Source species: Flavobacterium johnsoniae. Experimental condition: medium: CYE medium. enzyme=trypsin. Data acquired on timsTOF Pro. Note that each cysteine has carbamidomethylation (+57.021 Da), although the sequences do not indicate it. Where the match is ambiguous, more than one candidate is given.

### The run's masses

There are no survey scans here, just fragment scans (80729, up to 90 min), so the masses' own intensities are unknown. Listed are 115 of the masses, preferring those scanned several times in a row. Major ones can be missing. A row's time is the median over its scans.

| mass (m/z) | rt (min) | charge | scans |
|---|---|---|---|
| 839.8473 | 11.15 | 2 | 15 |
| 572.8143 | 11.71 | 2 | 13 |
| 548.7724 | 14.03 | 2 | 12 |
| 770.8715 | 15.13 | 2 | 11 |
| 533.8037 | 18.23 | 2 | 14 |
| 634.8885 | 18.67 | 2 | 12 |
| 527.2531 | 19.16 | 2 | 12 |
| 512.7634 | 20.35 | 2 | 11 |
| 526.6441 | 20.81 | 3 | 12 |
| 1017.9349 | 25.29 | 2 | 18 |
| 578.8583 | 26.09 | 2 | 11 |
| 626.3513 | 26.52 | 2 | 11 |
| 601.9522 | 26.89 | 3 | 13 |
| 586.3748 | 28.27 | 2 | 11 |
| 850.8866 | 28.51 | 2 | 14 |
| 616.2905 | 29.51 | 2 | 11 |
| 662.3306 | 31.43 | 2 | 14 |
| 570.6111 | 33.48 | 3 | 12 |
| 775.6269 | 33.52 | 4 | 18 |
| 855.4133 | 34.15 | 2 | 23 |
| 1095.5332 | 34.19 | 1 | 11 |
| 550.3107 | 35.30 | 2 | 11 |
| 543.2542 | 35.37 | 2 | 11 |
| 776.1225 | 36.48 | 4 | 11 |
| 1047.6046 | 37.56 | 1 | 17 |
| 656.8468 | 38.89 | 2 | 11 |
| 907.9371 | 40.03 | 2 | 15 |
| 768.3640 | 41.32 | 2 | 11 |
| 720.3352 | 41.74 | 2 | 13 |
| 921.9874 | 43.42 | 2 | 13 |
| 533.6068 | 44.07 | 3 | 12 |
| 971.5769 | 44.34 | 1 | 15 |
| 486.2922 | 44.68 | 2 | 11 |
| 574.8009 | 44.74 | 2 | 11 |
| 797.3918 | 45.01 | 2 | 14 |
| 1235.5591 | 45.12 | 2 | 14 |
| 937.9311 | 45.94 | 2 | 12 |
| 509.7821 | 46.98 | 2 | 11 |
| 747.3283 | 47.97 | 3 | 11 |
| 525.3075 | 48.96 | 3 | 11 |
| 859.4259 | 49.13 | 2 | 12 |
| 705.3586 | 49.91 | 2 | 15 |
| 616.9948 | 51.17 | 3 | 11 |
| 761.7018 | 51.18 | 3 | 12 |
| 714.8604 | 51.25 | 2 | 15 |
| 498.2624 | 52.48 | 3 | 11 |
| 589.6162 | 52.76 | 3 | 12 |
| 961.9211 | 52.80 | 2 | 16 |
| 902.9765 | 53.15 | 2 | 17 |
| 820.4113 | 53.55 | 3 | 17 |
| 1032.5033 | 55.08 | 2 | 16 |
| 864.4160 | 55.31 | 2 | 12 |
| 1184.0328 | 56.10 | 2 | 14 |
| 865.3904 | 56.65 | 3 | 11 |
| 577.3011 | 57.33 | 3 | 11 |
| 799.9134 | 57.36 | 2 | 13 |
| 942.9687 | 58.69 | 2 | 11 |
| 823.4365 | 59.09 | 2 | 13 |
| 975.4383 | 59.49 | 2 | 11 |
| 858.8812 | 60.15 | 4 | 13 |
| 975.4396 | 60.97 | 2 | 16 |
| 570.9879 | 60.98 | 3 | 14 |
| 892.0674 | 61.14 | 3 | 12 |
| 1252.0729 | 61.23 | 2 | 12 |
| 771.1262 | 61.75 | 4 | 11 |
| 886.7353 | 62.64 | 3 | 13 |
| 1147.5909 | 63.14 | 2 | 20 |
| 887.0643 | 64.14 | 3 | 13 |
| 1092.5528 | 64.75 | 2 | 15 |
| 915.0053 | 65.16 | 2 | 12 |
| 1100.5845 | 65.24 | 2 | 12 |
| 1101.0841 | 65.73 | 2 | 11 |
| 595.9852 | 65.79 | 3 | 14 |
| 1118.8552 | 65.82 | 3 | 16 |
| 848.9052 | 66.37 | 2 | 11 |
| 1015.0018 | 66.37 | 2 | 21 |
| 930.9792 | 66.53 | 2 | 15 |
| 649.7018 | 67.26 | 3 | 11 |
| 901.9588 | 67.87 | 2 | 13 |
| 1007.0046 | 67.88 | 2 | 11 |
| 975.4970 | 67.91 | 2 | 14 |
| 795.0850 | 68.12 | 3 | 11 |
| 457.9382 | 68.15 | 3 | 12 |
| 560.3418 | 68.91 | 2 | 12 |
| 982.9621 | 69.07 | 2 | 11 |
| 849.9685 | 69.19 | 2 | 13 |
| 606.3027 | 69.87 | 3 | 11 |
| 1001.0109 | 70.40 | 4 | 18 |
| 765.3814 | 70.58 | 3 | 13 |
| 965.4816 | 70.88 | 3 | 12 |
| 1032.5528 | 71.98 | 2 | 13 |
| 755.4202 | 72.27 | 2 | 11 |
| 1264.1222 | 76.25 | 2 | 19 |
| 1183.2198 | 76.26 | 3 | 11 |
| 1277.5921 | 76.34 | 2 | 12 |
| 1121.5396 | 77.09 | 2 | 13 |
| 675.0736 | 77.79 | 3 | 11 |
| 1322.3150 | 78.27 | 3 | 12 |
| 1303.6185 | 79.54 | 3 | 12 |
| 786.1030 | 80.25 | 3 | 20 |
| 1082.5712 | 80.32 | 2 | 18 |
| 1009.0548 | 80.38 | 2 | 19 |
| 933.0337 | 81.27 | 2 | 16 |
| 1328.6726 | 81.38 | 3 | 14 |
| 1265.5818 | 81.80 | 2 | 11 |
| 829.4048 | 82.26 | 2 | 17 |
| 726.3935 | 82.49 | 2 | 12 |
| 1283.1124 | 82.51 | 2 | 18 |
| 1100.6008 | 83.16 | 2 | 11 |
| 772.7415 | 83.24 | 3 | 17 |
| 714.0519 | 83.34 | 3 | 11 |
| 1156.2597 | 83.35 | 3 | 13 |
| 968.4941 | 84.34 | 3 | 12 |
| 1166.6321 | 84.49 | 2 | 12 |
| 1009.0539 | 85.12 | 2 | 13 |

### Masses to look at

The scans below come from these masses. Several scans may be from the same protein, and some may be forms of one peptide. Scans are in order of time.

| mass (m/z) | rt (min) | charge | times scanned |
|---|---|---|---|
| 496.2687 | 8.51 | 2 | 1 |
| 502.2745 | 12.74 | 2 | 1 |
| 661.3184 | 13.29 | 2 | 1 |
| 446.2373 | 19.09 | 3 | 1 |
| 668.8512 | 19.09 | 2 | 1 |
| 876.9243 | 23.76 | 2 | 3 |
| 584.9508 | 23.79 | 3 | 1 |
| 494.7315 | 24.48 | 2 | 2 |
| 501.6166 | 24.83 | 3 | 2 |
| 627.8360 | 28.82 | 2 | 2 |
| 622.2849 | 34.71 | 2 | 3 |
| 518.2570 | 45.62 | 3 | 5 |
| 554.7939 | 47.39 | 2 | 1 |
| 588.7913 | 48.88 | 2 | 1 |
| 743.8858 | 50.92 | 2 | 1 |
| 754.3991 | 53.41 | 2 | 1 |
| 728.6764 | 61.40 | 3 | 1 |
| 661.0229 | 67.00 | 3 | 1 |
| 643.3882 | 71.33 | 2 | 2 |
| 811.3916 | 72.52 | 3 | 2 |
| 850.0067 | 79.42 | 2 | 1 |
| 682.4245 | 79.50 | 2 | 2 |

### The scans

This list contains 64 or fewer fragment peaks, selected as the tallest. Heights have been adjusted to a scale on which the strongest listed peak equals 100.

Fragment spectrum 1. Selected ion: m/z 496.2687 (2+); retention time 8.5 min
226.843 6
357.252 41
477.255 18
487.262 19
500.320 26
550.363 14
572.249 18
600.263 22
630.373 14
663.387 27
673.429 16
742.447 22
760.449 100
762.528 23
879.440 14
Call: CASSTKPKL
Est. probability: 0.90
From: Formylglycine-generating enzyme, required for sulfatase activity, contains SUMF1/FGE domain (SAMN05444388_105163, A0A1M5NXV8)
Interpreted peaks:
- 357.25: y3
- 487.26: precursor-H2O²⁺
- 673.43: y6
- 742.45: y7-H2O
- 760.45: y7

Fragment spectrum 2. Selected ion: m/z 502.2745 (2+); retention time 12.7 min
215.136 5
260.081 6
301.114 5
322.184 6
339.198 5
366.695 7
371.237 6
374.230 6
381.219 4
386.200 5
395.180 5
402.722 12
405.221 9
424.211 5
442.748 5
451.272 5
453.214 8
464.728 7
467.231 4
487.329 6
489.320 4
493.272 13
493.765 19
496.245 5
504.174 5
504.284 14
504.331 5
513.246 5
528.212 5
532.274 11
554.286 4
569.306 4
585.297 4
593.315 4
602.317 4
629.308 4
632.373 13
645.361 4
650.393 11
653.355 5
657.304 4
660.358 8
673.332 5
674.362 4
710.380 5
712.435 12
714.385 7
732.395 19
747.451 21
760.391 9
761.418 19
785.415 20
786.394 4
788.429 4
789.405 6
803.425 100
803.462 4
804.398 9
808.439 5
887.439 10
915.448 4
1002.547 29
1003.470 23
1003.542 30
Call: TVASLQT[-18.0106]SSK
Est. probability: 0.35
Close rivals: TVASLQTSS[-18.0106]K [0.25]; TVASLQTS[-18.0106]SK [0.25]
From: DUF4295 domain-containing protein (SAMN05444388_102562, A0A1M5JJE6)
Interpreted peaks for the leading candidate:
- 366.70: y7²⁺
- 386.20: y4-H2O
- 442.75: y9-H2O²⁺
- 493.27: precursor-H2O²⁺
- 493.77: precursor-NH3²⁺
- 532.27: y5
- 645.36: y6
- 714.39: y7-H2O
- 732.40: y7
- 785.42: y8-H2O
- 786.39: y8-NH3
- 803.43: y8
- 1003.54: precursor

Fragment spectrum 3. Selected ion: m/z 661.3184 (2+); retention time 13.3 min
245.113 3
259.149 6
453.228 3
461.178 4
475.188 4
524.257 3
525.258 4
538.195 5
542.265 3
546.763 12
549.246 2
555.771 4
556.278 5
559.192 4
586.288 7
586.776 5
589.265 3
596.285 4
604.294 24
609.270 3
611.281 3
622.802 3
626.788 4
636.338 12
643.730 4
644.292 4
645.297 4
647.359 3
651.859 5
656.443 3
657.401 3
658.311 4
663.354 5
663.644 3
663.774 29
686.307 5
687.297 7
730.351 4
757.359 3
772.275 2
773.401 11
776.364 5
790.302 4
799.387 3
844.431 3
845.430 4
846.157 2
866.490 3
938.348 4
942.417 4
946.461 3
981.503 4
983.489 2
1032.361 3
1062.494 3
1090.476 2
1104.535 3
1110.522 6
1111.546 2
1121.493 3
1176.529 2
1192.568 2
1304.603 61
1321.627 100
Call: NPEHAHLFNDK
Est. probability: 0.99
From: S-adenosylmethionine synthase (metK, A5FJU1)
Interpreted peaks:
- 245.11: y2-NH3
- 461.18: b4-NH3
- 546.76: y9-H2O²⁺
- 549.25: b5
- 555.77: y9²⁺
- 604.29: y10²⁺
- 636.34: y5
- 658.31: a6
- 686.31: b6
- 773.40: y6
- 799.39: b7
- 844.43: y7
- 946.46: b8
- 981.50: y8
- 1110.52: y9
- 1321.63: precursor

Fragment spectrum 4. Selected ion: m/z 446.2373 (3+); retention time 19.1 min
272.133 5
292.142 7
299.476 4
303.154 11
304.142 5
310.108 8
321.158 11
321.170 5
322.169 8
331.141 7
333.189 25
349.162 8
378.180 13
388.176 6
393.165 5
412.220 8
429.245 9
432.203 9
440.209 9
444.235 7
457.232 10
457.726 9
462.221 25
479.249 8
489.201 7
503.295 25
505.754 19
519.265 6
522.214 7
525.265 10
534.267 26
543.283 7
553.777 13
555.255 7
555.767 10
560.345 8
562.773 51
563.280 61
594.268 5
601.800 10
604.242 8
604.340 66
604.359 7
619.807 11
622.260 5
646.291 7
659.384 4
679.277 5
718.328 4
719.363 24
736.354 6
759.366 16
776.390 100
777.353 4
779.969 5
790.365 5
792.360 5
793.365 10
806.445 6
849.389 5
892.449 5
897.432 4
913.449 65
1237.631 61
Call: VIGGPHGDTGLTGR
Est. probability: 0.99
From: S-adenosylmethionine synthase (metK, A5FJU1)
Interpreted peaks:
- 292.14: int GPH
- 333.19: y3
- 349.16: int GGPH
- 429.25: y4-NH3
- 457.23: y9²⁺
- 503.30: y5
- 505.75: y10²⁺
- 525.27: y11-H2O²⁺
- 534.27: y11²⁺
- 553.78: y12-H2O²⁺
- 562.77: y12²⁺
- 604.34: y6
- 719.36: y7
- 759.37: y8-NH3
- 776.39: y8
- 913.45: y9
- 1237.63: y13

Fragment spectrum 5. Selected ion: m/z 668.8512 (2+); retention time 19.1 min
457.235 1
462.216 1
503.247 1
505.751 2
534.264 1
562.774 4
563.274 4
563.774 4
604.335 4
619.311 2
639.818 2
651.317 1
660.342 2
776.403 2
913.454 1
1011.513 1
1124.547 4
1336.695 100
Same neutral mass as scan 4, in a different charge state and at about the same time. Shared peaks include that scan's y6, y8, y9, y9²⁺, y10²⁺, y11²⁺ and y12²⁺.
Call: VIGGPHGDTGLTGR
Est. probability: 0.99
From: S-adenosylmethionine synthase (metK, A5FJU1)
Interpreted peaks:
- 457.24: y9²⁺
- 505.75: y10²⁺
- 534.26: y11²⁺
- 562.77: y12²⁺
- 563.27: y12²⁺+i
- 563.77: y12²⁺+2i
- 604.34: y6
- 619.31: y13²⁺
- 660.34: precursor-NH3²⁺
- 776.40: y8
- 913.45: y9
- 1124.55: y12
- 1336.70: precursor

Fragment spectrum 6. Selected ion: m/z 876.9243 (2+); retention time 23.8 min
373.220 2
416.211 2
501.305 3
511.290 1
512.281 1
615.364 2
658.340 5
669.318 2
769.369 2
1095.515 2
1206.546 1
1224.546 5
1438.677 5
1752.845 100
Call: SQVTLEYSDDNKPTR
Est. probability: 0.99
From: S-adenosylmethionine synthase (metK, A5FJU1)
Interpreted peaks:
- 373.22: y3
- 416.21: b4
- 501.31: y4
- 511.29: b5-H2O
- 512.28: b5-NH3
- 615.36: y5
- 658.34: b6
- 669.32: y11²⁺
- 769.37: y13²⁺
- 1095.52: y9
- 1206.55: y10-H2O
- 1224.55: y10
- 1438.68: y12
- 1752.85: precursor

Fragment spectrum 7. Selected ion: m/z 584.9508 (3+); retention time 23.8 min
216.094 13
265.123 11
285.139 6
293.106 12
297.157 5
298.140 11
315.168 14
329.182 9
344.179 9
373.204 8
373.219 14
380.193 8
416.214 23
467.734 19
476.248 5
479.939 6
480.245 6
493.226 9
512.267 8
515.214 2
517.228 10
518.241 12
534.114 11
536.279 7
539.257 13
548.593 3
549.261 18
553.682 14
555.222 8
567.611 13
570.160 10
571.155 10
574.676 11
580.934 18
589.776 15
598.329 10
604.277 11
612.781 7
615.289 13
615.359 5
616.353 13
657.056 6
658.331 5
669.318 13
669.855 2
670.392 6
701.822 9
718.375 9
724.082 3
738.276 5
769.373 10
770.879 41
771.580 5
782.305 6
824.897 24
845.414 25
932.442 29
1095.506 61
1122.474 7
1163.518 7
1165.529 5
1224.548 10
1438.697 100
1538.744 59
The same neutral mass as scan 6, in a different charge state and at about the same time. Recurring here: that scan's b6, y3, y5, y9, y10, y11²⁺, y12 and y13²⁺.
Call: SQVTLEYSDDNKPTR
Est. probability: 0.99
From: S-adenosylmethionine synthase (metK, A5FJU1)
Interpreted peaks:
- 216.09: b2
- 297.16: b3-H2O
- 298.14: b3-NH3
- 315.17: b3
- 329.18: int QVT
- 344.18: int TLE
- 373.22: y3
- 416.21: b4
- 493.23: int LEYS
- 512.27: b5-NH3
- 539.26: y9-H2O²⁺
- 598.33: y5-NH3
- 612.78: y10²⁺
- 615.36: y5
- 658.33: b6
- 669.32: y11²⁺
- 769.37: y13²⁺
- 824.90: y14-NH3²⁺
- 845.41: y7
- 932.44: y8
- 1095.51: y9
- 1224.55: y10
- 1438.70: y12

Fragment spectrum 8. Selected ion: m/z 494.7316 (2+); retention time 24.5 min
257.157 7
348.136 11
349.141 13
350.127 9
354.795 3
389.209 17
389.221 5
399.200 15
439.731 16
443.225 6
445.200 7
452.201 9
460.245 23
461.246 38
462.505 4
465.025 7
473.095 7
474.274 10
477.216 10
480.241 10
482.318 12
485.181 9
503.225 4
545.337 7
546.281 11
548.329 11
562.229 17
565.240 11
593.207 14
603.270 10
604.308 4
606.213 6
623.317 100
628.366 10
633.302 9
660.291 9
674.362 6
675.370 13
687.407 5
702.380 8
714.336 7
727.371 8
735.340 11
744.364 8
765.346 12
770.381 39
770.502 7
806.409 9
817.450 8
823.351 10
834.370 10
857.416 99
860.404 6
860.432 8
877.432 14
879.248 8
Call: MSFYANQK
Est. probability: 0.99
From: Sodium/hydrogen exchanger (Fjoh_3830, A5FD70)
Interpreted peaks:
- 348.14: b3-H2O
- 389.21: y3
- 443.23: y4-NH3
- 460.25: y4
- 623.32: y5
- 770.38: y6
- 857.42: y7

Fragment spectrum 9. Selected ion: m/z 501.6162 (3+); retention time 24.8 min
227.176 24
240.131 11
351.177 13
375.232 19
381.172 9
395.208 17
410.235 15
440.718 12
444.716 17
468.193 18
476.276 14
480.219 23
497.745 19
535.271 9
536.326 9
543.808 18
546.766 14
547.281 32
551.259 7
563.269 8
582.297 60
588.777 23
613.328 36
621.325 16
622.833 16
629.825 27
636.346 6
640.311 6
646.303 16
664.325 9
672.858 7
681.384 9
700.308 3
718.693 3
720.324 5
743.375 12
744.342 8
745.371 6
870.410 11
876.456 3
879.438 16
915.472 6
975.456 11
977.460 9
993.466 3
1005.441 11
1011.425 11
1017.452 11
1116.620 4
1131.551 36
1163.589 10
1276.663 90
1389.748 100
Call: ILLAVNHEHTVEK
Est. probability: 0.99
From: Sodium/hydrogen exchanger (Fjoh_3830, A5FD70)
Interpreted peaks:
- 227.18: b2
- 351.18: int VNH
- 476.28: y4
- 480.22: int VNHE
- 546.77: y9²⁺
- 582.30: y10²⁺
- 613.33: y5
- 629.83: y11-H2O²⁺
- 879.44: y7
- 975.46: y8-H2O
- 993.47: y8
- 1163.59: y10
- 1276.66: y11
- 1389.75: y12

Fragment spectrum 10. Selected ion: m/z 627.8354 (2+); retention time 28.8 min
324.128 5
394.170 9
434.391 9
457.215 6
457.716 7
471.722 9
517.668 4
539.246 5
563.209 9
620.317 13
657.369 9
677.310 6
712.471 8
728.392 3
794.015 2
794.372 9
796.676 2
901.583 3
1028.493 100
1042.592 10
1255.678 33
Call: LIPHSSSLMNR
Est. probability: 0.90
From: Sodium/hydrogen exchanger (Fjoh_3830, A5FD70)
Interpreted peaks:
- 457.22: y8-H2O²⁺
- 457.72: y8-NH3²⁺
- 620.32: y5
- 794.37: y7
- 1028.49: y9

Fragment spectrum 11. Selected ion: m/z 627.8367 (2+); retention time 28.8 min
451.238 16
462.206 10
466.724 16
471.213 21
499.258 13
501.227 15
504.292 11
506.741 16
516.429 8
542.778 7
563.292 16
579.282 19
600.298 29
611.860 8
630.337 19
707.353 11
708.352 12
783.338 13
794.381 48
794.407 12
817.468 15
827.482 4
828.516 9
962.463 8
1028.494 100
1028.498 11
Call: LIPHSSSLMNR
Est. probability: 0.90
From: Sodium/hydrogen exchanger (Fjoh_3830, A5FD70)
Interpreted peaks:
- 707.35: y6
- 794.38: y7
- 817.47: b8-H2O
- 1028.49: y9

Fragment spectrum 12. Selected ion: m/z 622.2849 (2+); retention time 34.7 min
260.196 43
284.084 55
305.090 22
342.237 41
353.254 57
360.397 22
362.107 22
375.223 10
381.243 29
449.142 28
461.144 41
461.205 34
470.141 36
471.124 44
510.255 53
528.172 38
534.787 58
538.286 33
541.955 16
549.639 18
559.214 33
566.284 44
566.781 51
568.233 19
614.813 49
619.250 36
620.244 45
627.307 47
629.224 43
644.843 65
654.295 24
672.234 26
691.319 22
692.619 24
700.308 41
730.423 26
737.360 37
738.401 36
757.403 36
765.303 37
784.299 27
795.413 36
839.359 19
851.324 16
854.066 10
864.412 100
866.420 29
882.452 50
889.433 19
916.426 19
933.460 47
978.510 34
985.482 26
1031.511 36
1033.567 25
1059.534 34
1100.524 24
Call: SGGCSGLSYDLK
Est. probability: 0.99
From: Iron-sulfur cluster assembly protein (SAMN05444388_101758, A0A1M5H9M5)
Interpreted peaks:
- 260.20: y2
- 362.11: b4
- 375.22: y3
- 449.14: b5
- 538.29: y4
- 619.25: b7
- 738.40: y6
- 795.41: y7
- 851.32: b9-H2O
- 882.45: y8

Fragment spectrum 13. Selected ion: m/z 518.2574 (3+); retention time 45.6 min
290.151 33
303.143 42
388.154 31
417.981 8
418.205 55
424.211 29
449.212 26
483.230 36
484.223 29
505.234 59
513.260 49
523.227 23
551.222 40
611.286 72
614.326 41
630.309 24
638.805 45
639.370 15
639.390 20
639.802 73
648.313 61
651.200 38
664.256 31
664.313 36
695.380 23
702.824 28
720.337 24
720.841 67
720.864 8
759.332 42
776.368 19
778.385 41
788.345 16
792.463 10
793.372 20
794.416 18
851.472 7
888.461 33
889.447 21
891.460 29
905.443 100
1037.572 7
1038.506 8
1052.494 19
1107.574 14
Call: IYSHYIQMVQDR
Est. probability: 0.99
From: GreA/GreB family elongation factor (Fjoh_2250, A5FHN8)
Interpreted peaks:
- 290.15: y2
- 418.21: y3
- 483.23: b4-H2O
- 551.22: int YSHY
- 630.31: y5-H2O
- 638.81: y10²⁺
- 648.31: y5
- 664.31: b5
- 720.34: y11²⁺
- 759.33: y6-NH3
- 776.37: y6
- 889.45: y7
- 905.44: b7

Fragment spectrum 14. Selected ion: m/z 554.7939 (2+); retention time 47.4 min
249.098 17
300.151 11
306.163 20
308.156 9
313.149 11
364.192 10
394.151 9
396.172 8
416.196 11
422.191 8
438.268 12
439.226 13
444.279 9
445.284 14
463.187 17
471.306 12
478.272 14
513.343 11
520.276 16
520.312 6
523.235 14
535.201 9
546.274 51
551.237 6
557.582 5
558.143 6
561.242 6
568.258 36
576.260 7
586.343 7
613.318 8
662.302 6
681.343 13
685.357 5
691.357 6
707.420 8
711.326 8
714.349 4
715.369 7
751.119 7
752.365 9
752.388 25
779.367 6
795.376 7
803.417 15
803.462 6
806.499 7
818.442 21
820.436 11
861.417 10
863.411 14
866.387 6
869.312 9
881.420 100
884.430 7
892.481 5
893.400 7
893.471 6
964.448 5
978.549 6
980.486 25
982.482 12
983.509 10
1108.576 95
Call: KVEAIFDMR
Est. probability: 0.99
From: S-adenosylmethionine synthase (metK, A5FJU1)
Interpreted peaks:
- 306.16: y2
- 546.27: precursor-NH3²⁺
- 551.24: y4-NH3
- 568.26: y4
- 681.34: y5
- 752.37: y6
- 803.42: b7
- 863.41: y7-H2O
- 881.42: y7
- 980.49: y8
- 1108.58: precursor

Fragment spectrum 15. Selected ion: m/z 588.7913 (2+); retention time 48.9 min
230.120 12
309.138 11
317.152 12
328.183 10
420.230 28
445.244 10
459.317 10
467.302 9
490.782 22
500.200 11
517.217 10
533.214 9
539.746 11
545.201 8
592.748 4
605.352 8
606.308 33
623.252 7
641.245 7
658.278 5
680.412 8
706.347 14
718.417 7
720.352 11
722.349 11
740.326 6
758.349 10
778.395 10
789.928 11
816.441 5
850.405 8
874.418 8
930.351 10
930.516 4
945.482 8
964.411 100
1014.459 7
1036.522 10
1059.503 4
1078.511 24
Call: VIDENWICK
Est. probability: 0.99
From: Uncharacterized protein (SAMN05444388_101165, A0A1M5FY94)
Interpreted peaks:
- 328.18: b3
- 420.23: y3
- 545.20: int DENW
- 606.31: y4
- 720.35: y5
- 740.33: b6-NH3
- 964.41: y7
- 1059.50: y8-H2O

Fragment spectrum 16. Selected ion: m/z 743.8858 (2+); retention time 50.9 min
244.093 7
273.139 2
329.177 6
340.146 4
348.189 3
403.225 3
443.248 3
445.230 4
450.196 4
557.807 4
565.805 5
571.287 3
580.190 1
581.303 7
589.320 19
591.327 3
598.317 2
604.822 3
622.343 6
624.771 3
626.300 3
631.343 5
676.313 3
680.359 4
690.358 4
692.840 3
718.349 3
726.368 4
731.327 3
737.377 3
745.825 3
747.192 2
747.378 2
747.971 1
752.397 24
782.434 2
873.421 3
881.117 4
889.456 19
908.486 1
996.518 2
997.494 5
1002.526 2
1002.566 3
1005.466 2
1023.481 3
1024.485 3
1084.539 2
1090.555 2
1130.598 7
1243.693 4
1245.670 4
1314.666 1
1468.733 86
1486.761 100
Call: QDIQIHYVSLDR
Est. probability: 0.99
From: Sulfite reductase (Ferredoxin) (SAMN05444388_101434, A0A1M5GIU7)
Interpreted peaks:
- 244.09: b2
- 329.18: a3
- 340.15: b3-NH3
- 403.23: y3
- 445.23: y7²⁺
- 565.81: y9²⁺
- 581.30: b5-NH3
- 589.32: y5
- 598.32: b5
- 622.34: y10²⁺
- 718.35: b6-NH3
- 752.40: y6
- 889.46: y7
- 997.49: b8
- 1002.53: y8
- 1084.54: b9
- 1130.60: y9
- 1243.69: y10
- 1486.76: precursor

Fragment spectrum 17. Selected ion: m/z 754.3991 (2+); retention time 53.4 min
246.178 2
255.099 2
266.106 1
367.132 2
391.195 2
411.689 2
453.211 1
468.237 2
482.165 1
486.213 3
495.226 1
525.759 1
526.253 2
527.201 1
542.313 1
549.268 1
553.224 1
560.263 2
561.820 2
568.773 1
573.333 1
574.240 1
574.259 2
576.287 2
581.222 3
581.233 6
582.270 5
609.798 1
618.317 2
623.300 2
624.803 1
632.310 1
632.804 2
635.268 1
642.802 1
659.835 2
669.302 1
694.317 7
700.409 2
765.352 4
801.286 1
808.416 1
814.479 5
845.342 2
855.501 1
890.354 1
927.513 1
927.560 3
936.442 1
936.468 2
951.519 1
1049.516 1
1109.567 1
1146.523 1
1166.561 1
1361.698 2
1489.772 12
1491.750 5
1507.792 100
Call: HDNDVIAGINNVVK
Est. probability: 0.99
From: Sodium/hydrogen exchanger (Fjoh_3830, A5FD70)
Interpreted peaks:
- 246.18: y2
- 367.13: b3
- 411.69: b8²⁺
- 468.24: b9²⁺
- 482.17: b4
- 573.33: y5
- 581.23: b5
- 582.27: b11²⁺
- 623.30: b12-NH3²⁺
- 694.32: b6
- 765.35: b7
- 814.48: y8
- 927.56: y9
- 1049.52: b10
- 1146.52: b11-NH3
- 1361.70: b13
- 1507.79: precursor

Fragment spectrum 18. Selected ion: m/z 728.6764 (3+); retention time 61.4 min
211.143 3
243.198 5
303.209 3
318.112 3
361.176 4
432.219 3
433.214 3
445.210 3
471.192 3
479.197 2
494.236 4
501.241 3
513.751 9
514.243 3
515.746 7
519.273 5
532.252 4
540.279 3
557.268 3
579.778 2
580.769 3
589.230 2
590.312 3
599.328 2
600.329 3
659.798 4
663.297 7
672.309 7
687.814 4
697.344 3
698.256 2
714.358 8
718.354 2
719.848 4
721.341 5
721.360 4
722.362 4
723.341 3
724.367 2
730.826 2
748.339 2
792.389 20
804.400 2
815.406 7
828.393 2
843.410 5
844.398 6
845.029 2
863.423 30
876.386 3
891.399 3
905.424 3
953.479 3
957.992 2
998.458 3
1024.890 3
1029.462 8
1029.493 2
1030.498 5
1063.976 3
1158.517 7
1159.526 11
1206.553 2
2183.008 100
Call: RLPTMDEWEYAAMADEKK
Est. probability: 0.99
From: Formylglycine-generating enzyme, required for sulfatase activity, contains SUMF1/FGE domain (SAMN05444388_105163, A0A1M5NXV8)
Interpreted peaks:
- 318.11: int MAD
- 361.18: y6²⁺
- 432.22: y8²⁺
- 513.75: y9²⁺
- 519.27: y4
- 590.31: y5
- 599.33: b5
- 687.81: b11-H2O²⁺
- 697.34: b6-NH3
- 714.36: b6
- 721.36: y6
- 723.34: b12-H2O²⁺
- 792.39: y7
- 815.41: a7
- 843.41: b7
- 863.42: y8
- 1029.49: b8
- 1158.52: b9

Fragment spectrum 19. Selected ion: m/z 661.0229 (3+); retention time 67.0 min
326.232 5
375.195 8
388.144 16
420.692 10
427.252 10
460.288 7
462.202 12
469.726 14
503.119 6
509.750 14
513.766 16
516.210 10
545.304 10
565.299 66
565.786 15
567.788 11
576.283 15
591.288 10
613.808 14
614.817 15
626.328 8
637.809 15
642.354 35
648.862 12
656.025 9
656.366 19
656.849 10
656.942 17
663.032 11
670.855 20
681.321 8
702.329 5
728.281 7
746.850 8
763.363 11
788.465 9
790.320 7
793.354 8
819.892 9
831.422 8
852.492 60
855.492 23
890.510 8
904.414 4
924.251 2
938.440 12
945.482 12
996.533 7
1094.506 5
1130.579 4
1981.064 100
Call: SNADQHHLLLPIPQIER
Est. probability: 0.99
From: RagB/SusD domain protein (Fjoh_4433, A5FBI4)
Interpreted peaks:
- 388.14: b4
- 516.21: b5
- 545.30: y4
- 565.30: b10²⁺
- 613.81: b11²⁺
- 642.35: y5
- 788.47: y13-H2O²⁺
- 790.32: b7
- 852.49: y7
- 890.51: y15²⁺
- 1981.06: precursor

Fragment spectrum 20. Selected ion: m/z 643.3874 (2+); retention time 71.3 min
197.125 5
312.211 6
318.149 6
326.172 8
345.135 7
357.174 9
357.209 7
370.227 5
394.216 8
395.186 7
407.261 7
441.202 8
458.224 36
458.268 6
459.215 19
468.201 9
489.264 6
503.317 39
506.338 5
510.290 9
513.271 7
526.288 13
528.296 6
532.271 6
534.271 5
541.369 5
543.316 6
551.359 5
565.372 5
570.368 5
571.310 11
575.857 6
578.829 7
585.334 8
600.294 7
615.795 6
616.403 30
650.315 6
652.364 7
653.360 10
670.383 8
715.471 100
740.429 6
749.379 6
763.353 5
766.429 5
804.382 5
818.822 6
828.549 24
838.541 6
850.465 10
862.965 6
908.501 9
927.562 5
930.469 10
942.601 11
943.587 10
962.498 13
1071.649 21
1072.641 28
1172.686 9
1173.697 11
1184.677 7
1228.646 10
Call: ITENIVLGSLVK
Est. probability: 0.99
From: GreA/GreB family elongation factor (Fjoh_2250, A5FHN8)
Interpreted peaks:
- 197.13: b2-H2O
- 326.17: b3-H2O
- 357.17: int ENI
- 441.20: b4-NH3
- 458.22: b4
- 503.32: y5
- 543.32: a5
- 571.31: b5
- 616.40: y6
- 652.36: b6-H2O
- 653.36: b6-NH3
- 670.38: b6
- 715.47: y7
- 766.43: b7-NH3
- 828.55: y8
- 942.60: y9
- 1071.65: y10
- 1172.69: y11
- 1173.70: y11+i

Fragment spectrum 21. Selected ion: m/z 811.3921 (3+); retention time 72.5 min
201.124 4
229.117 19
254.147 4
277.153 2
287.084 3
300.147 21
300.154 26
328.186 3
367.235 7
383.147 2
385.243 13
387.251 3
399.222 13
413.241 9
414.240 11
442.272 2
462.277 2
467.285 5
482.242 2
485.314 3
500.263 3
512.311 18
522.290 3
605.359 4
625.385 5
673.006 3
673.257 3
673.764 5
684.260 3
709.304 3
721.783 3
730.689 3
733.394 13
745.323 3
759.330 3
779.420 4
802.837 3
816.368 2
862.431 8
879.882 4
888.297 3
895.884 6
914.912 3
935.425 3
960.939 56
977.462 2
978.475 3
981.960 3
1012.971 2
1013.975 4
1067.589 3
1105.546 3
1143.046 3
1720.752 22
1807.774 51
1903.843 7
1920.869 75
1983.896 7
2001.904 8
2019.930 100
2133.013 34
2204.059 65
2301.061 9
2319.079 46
Call: IDAIVISTQHDDFDEEAAMLAK
Est. probability: 0.99
From: S-adenosylmethionine synthase (metK, A5FJU1)
Interpreted peaks:
- 201.12: a2
- 229.12: b2
- 300.15: b3
- 385.24: a4
- 399.22: int DAIV
- 413.24: b4
- 462.28: y4
- 512.31: b5
- 625.39: b6
- 733.39: y7
- 862.43: y8
- 895.88: y16-NH3²⁺
- 914.91: b16²⁺
- 960.94: y17²⁺
- 977.46: y9
- 1720.75: y15
- 1807.77: y16
- 1903.84: y17-NH3
- 1920.87: y17
- 2001.90: y18-H2O
- 2019.93: y18
- 2133.01: y19
- 2204.06: y20
- 2301.06: y21-H2O
- 2319.08: y21

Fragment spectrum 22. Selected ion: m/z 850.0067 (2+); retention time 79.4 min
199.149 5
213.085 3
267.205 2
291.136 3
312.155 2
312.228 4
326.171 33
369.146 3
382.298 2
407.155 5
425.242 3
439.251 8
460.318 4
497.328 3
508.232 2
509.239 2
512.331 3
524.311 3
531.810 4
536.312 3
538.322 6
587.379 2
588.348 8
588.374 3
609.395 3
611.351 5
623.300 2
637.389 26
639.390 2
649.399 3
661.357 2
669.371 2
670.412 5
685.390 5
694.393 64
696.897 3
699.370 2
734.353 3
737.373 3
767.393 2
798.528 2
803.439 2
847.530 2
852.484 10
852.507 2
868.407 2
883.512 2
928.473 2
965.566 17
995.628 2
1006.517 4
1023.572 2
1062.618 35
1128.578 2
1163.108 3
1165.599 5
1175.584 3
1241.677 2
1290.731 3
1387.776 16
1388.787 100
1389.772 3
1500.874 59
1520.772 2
Call: VVIPDLPIYTQSILK
Est. probability: 0.99
From: Pimeloyl-ACP methyl ester carboxylesterase (SAMN05444388_10199, A0A1M5FTS3)
Interpreted peaks:
- 213.09: int PD
- 312.23: b3
- 326.17: int IPD
- 425.24: int VIPD
- 460.32: y4
- 524.31: b5
- 531.81: y9²⁺
- 536.31: int PDLPI
- 588.35: y10²⁺
- 588.37: y5
- 609.40: a6
- 637.39: b6
- 685.39: y12-H2O²⁺
- 694.39: y12²⁺
- 699.37: int PDLPIY
- 847.53: b8
- 852.48: y7
- 965.57: y8
- 1062.62: y9
- 1290.73: y11
- 1387.78: y12
- 1500.87: y13

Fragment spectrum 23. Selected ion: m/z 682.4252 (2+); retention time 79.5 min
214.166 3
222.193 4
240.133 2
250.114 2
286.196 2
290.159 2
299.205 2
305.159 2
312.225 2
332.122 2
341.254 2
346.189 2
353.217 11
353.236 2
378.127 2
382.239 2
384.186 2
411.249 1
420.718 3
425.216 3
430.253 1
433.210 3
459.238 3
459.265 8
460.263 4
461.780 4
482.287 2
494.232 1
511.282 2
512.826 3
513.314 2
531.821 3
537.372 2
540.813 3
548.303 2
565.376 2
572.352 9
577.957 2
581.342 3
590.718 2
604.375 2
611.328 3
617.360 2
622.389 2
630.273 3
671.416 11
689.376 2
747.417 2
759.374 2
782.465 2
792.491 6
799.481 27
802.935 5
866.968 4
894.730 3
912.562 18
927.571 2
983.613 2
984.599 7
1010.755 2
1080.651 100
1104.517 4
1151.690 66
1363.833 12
Call: LVAPALQVLLGGGR
Est. probability: 0.99
From: Sulfite reductase (Ferredoxin) (SAMN05444388_101434, A0A1M5GIU7)
Interpreted peaks:
- 240.13: int APA
- 346.19: y4
- 353.22: int APAL
- 459.27: y5
- 537.37: a6
- 565.38: b6
- 572.35: y6
- 617.36: y13-NH3²⁺
- 622.39: int PALQVL
- 671.42: y7
- 782.47: y8-NH3
- 792.49: b8
- 799.48: y8
- 912.56: y9
- 983.61: y10
- 1080.65: y11
- 1151.69: y12

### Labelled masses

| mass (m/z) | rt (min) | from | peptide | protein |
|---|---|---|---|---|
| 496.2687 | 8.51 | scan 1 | CASSTKPKL | Formylglycine-generating enzyme, required for sulfatase activity, contains SUMF1/FGE domain (A0A1M5NXV8) |
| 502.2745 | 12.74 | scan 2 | TVASLQT[-18.0106]SSK (site uncertain) | DUF4295 domain-containing protein (A0A1M5JJE6) |
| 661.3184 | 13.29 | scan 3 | NPEHAHLFNDK | metK |
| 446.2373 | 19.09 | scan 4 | VIGGPHGDTGLTGR | metK |
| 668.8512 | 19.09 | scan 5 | VIGGPHGDTGLTGR | metK |
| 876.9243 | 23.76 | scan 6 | SQVTLEYSDDNKPTR | metK |
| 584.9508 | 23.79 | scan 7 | SQVTLEYSDDNKPTR | metK |
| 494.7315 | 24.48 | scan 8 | MSFYANQK | Sodium/hydrogen exchanger (A5FD70) |
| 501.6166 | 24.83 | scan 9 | ILLAVNHEHTVEK | Sodium/hydrogen exchanger (A5FD70) |
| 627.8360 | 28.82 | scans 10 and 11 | LIPHSSSLMNR | Sodium/hydrogen exchanger (A5FD70) |
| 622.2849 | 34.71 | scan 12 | SGGCSGLSYDLK | Iron-sulfur cluster assembly protein (A0A1M5H9M5) |
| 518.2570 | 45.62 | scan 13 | IYSHYIQMVQDR | GreA/GreB family elongation factor (A5FHN8) |
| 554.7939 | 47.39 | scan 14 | KVEAIFDMR | metK |
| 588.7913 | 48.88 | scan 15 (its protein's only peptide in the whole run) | VIDENWICK | Uncharacterized protein (A0A1M5FY94) (rests on one peptide) |
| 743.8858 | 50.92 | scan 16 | QDIQIHYVSLDR | Sulfite reductase (Ferredoxin) (A0A1M5GIU7) |
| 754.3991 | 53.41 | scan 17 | HDNDVIAGINNVVK | Sodium/hydrogen exchanger (A5FD70) |
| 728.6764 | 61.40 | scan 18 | RLPTMDEWEYAAMADEKK | Formylglycine-generating enzyme, required for sulfatase activity, contains SUMF1/FGE domain (A0A1M5NXV8) |
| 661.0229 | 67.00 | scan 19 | SNADQHHLLLPIPQIER | RagB/SusD domain protein (A5FBI4) |
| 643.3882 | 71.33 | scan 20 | ITENIVLGSLVK | GreA/GreB family elongation factor (A5FHN8) |
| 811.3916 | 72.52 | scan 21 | IDAIVISTQHDDFDEEAAMLAK | metK |
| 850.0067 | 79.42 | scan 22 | VVIPDLPIYTQSILK | Pimeloyl-ACP methyl ester carboxylesterase (A0A1M5FTS3) |
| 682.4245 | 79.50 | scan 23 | LVAPALQVLLGGGR | Sulfite reductase (Ferredoxin) (A0A1M5GIU7) |

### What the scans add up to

- Scans 1 and 18: 2 peptides of Formylglycine-generating enzyme, required for sulfatase activity, contains SUMF1/FGE domain (SAMN05444388_105163, A0A1M5NXV8). These scans cover residues 123-140 and 250-258 of its 258 residues.
- Scans 3, 4, 5, 6, 7, 14 and 21: 5 peptides of S-adenosylmethionine synthase (metK, A5FJU1). These scans cover residues 167-203, 220-230, 242-255 and 341-349 of its 416 residues.
- Scans 8, 9, 10, 11 and 17: 4 peptides of Sodium/hydrogen exchanger (Fjoh_3830, A5FD70). These scans cover residues 260-270, 422-434, 493-506 and 590-597 of its 706 residues.
- Scans 13 and 20: 2 peptides of GreA/GreB family elongation factor (Fjoh_2250, A5FHN8). These scans cover residues 7-18 and 81-92 of its 149 residues.
- Scans 16 and 23: 2 peptides of Sulfite reductase (Ferredoxin) (SAMN05444388_101434, A0A1M5GIU7). These scans cover residues 92-103 and 470-483 of its 696 residues.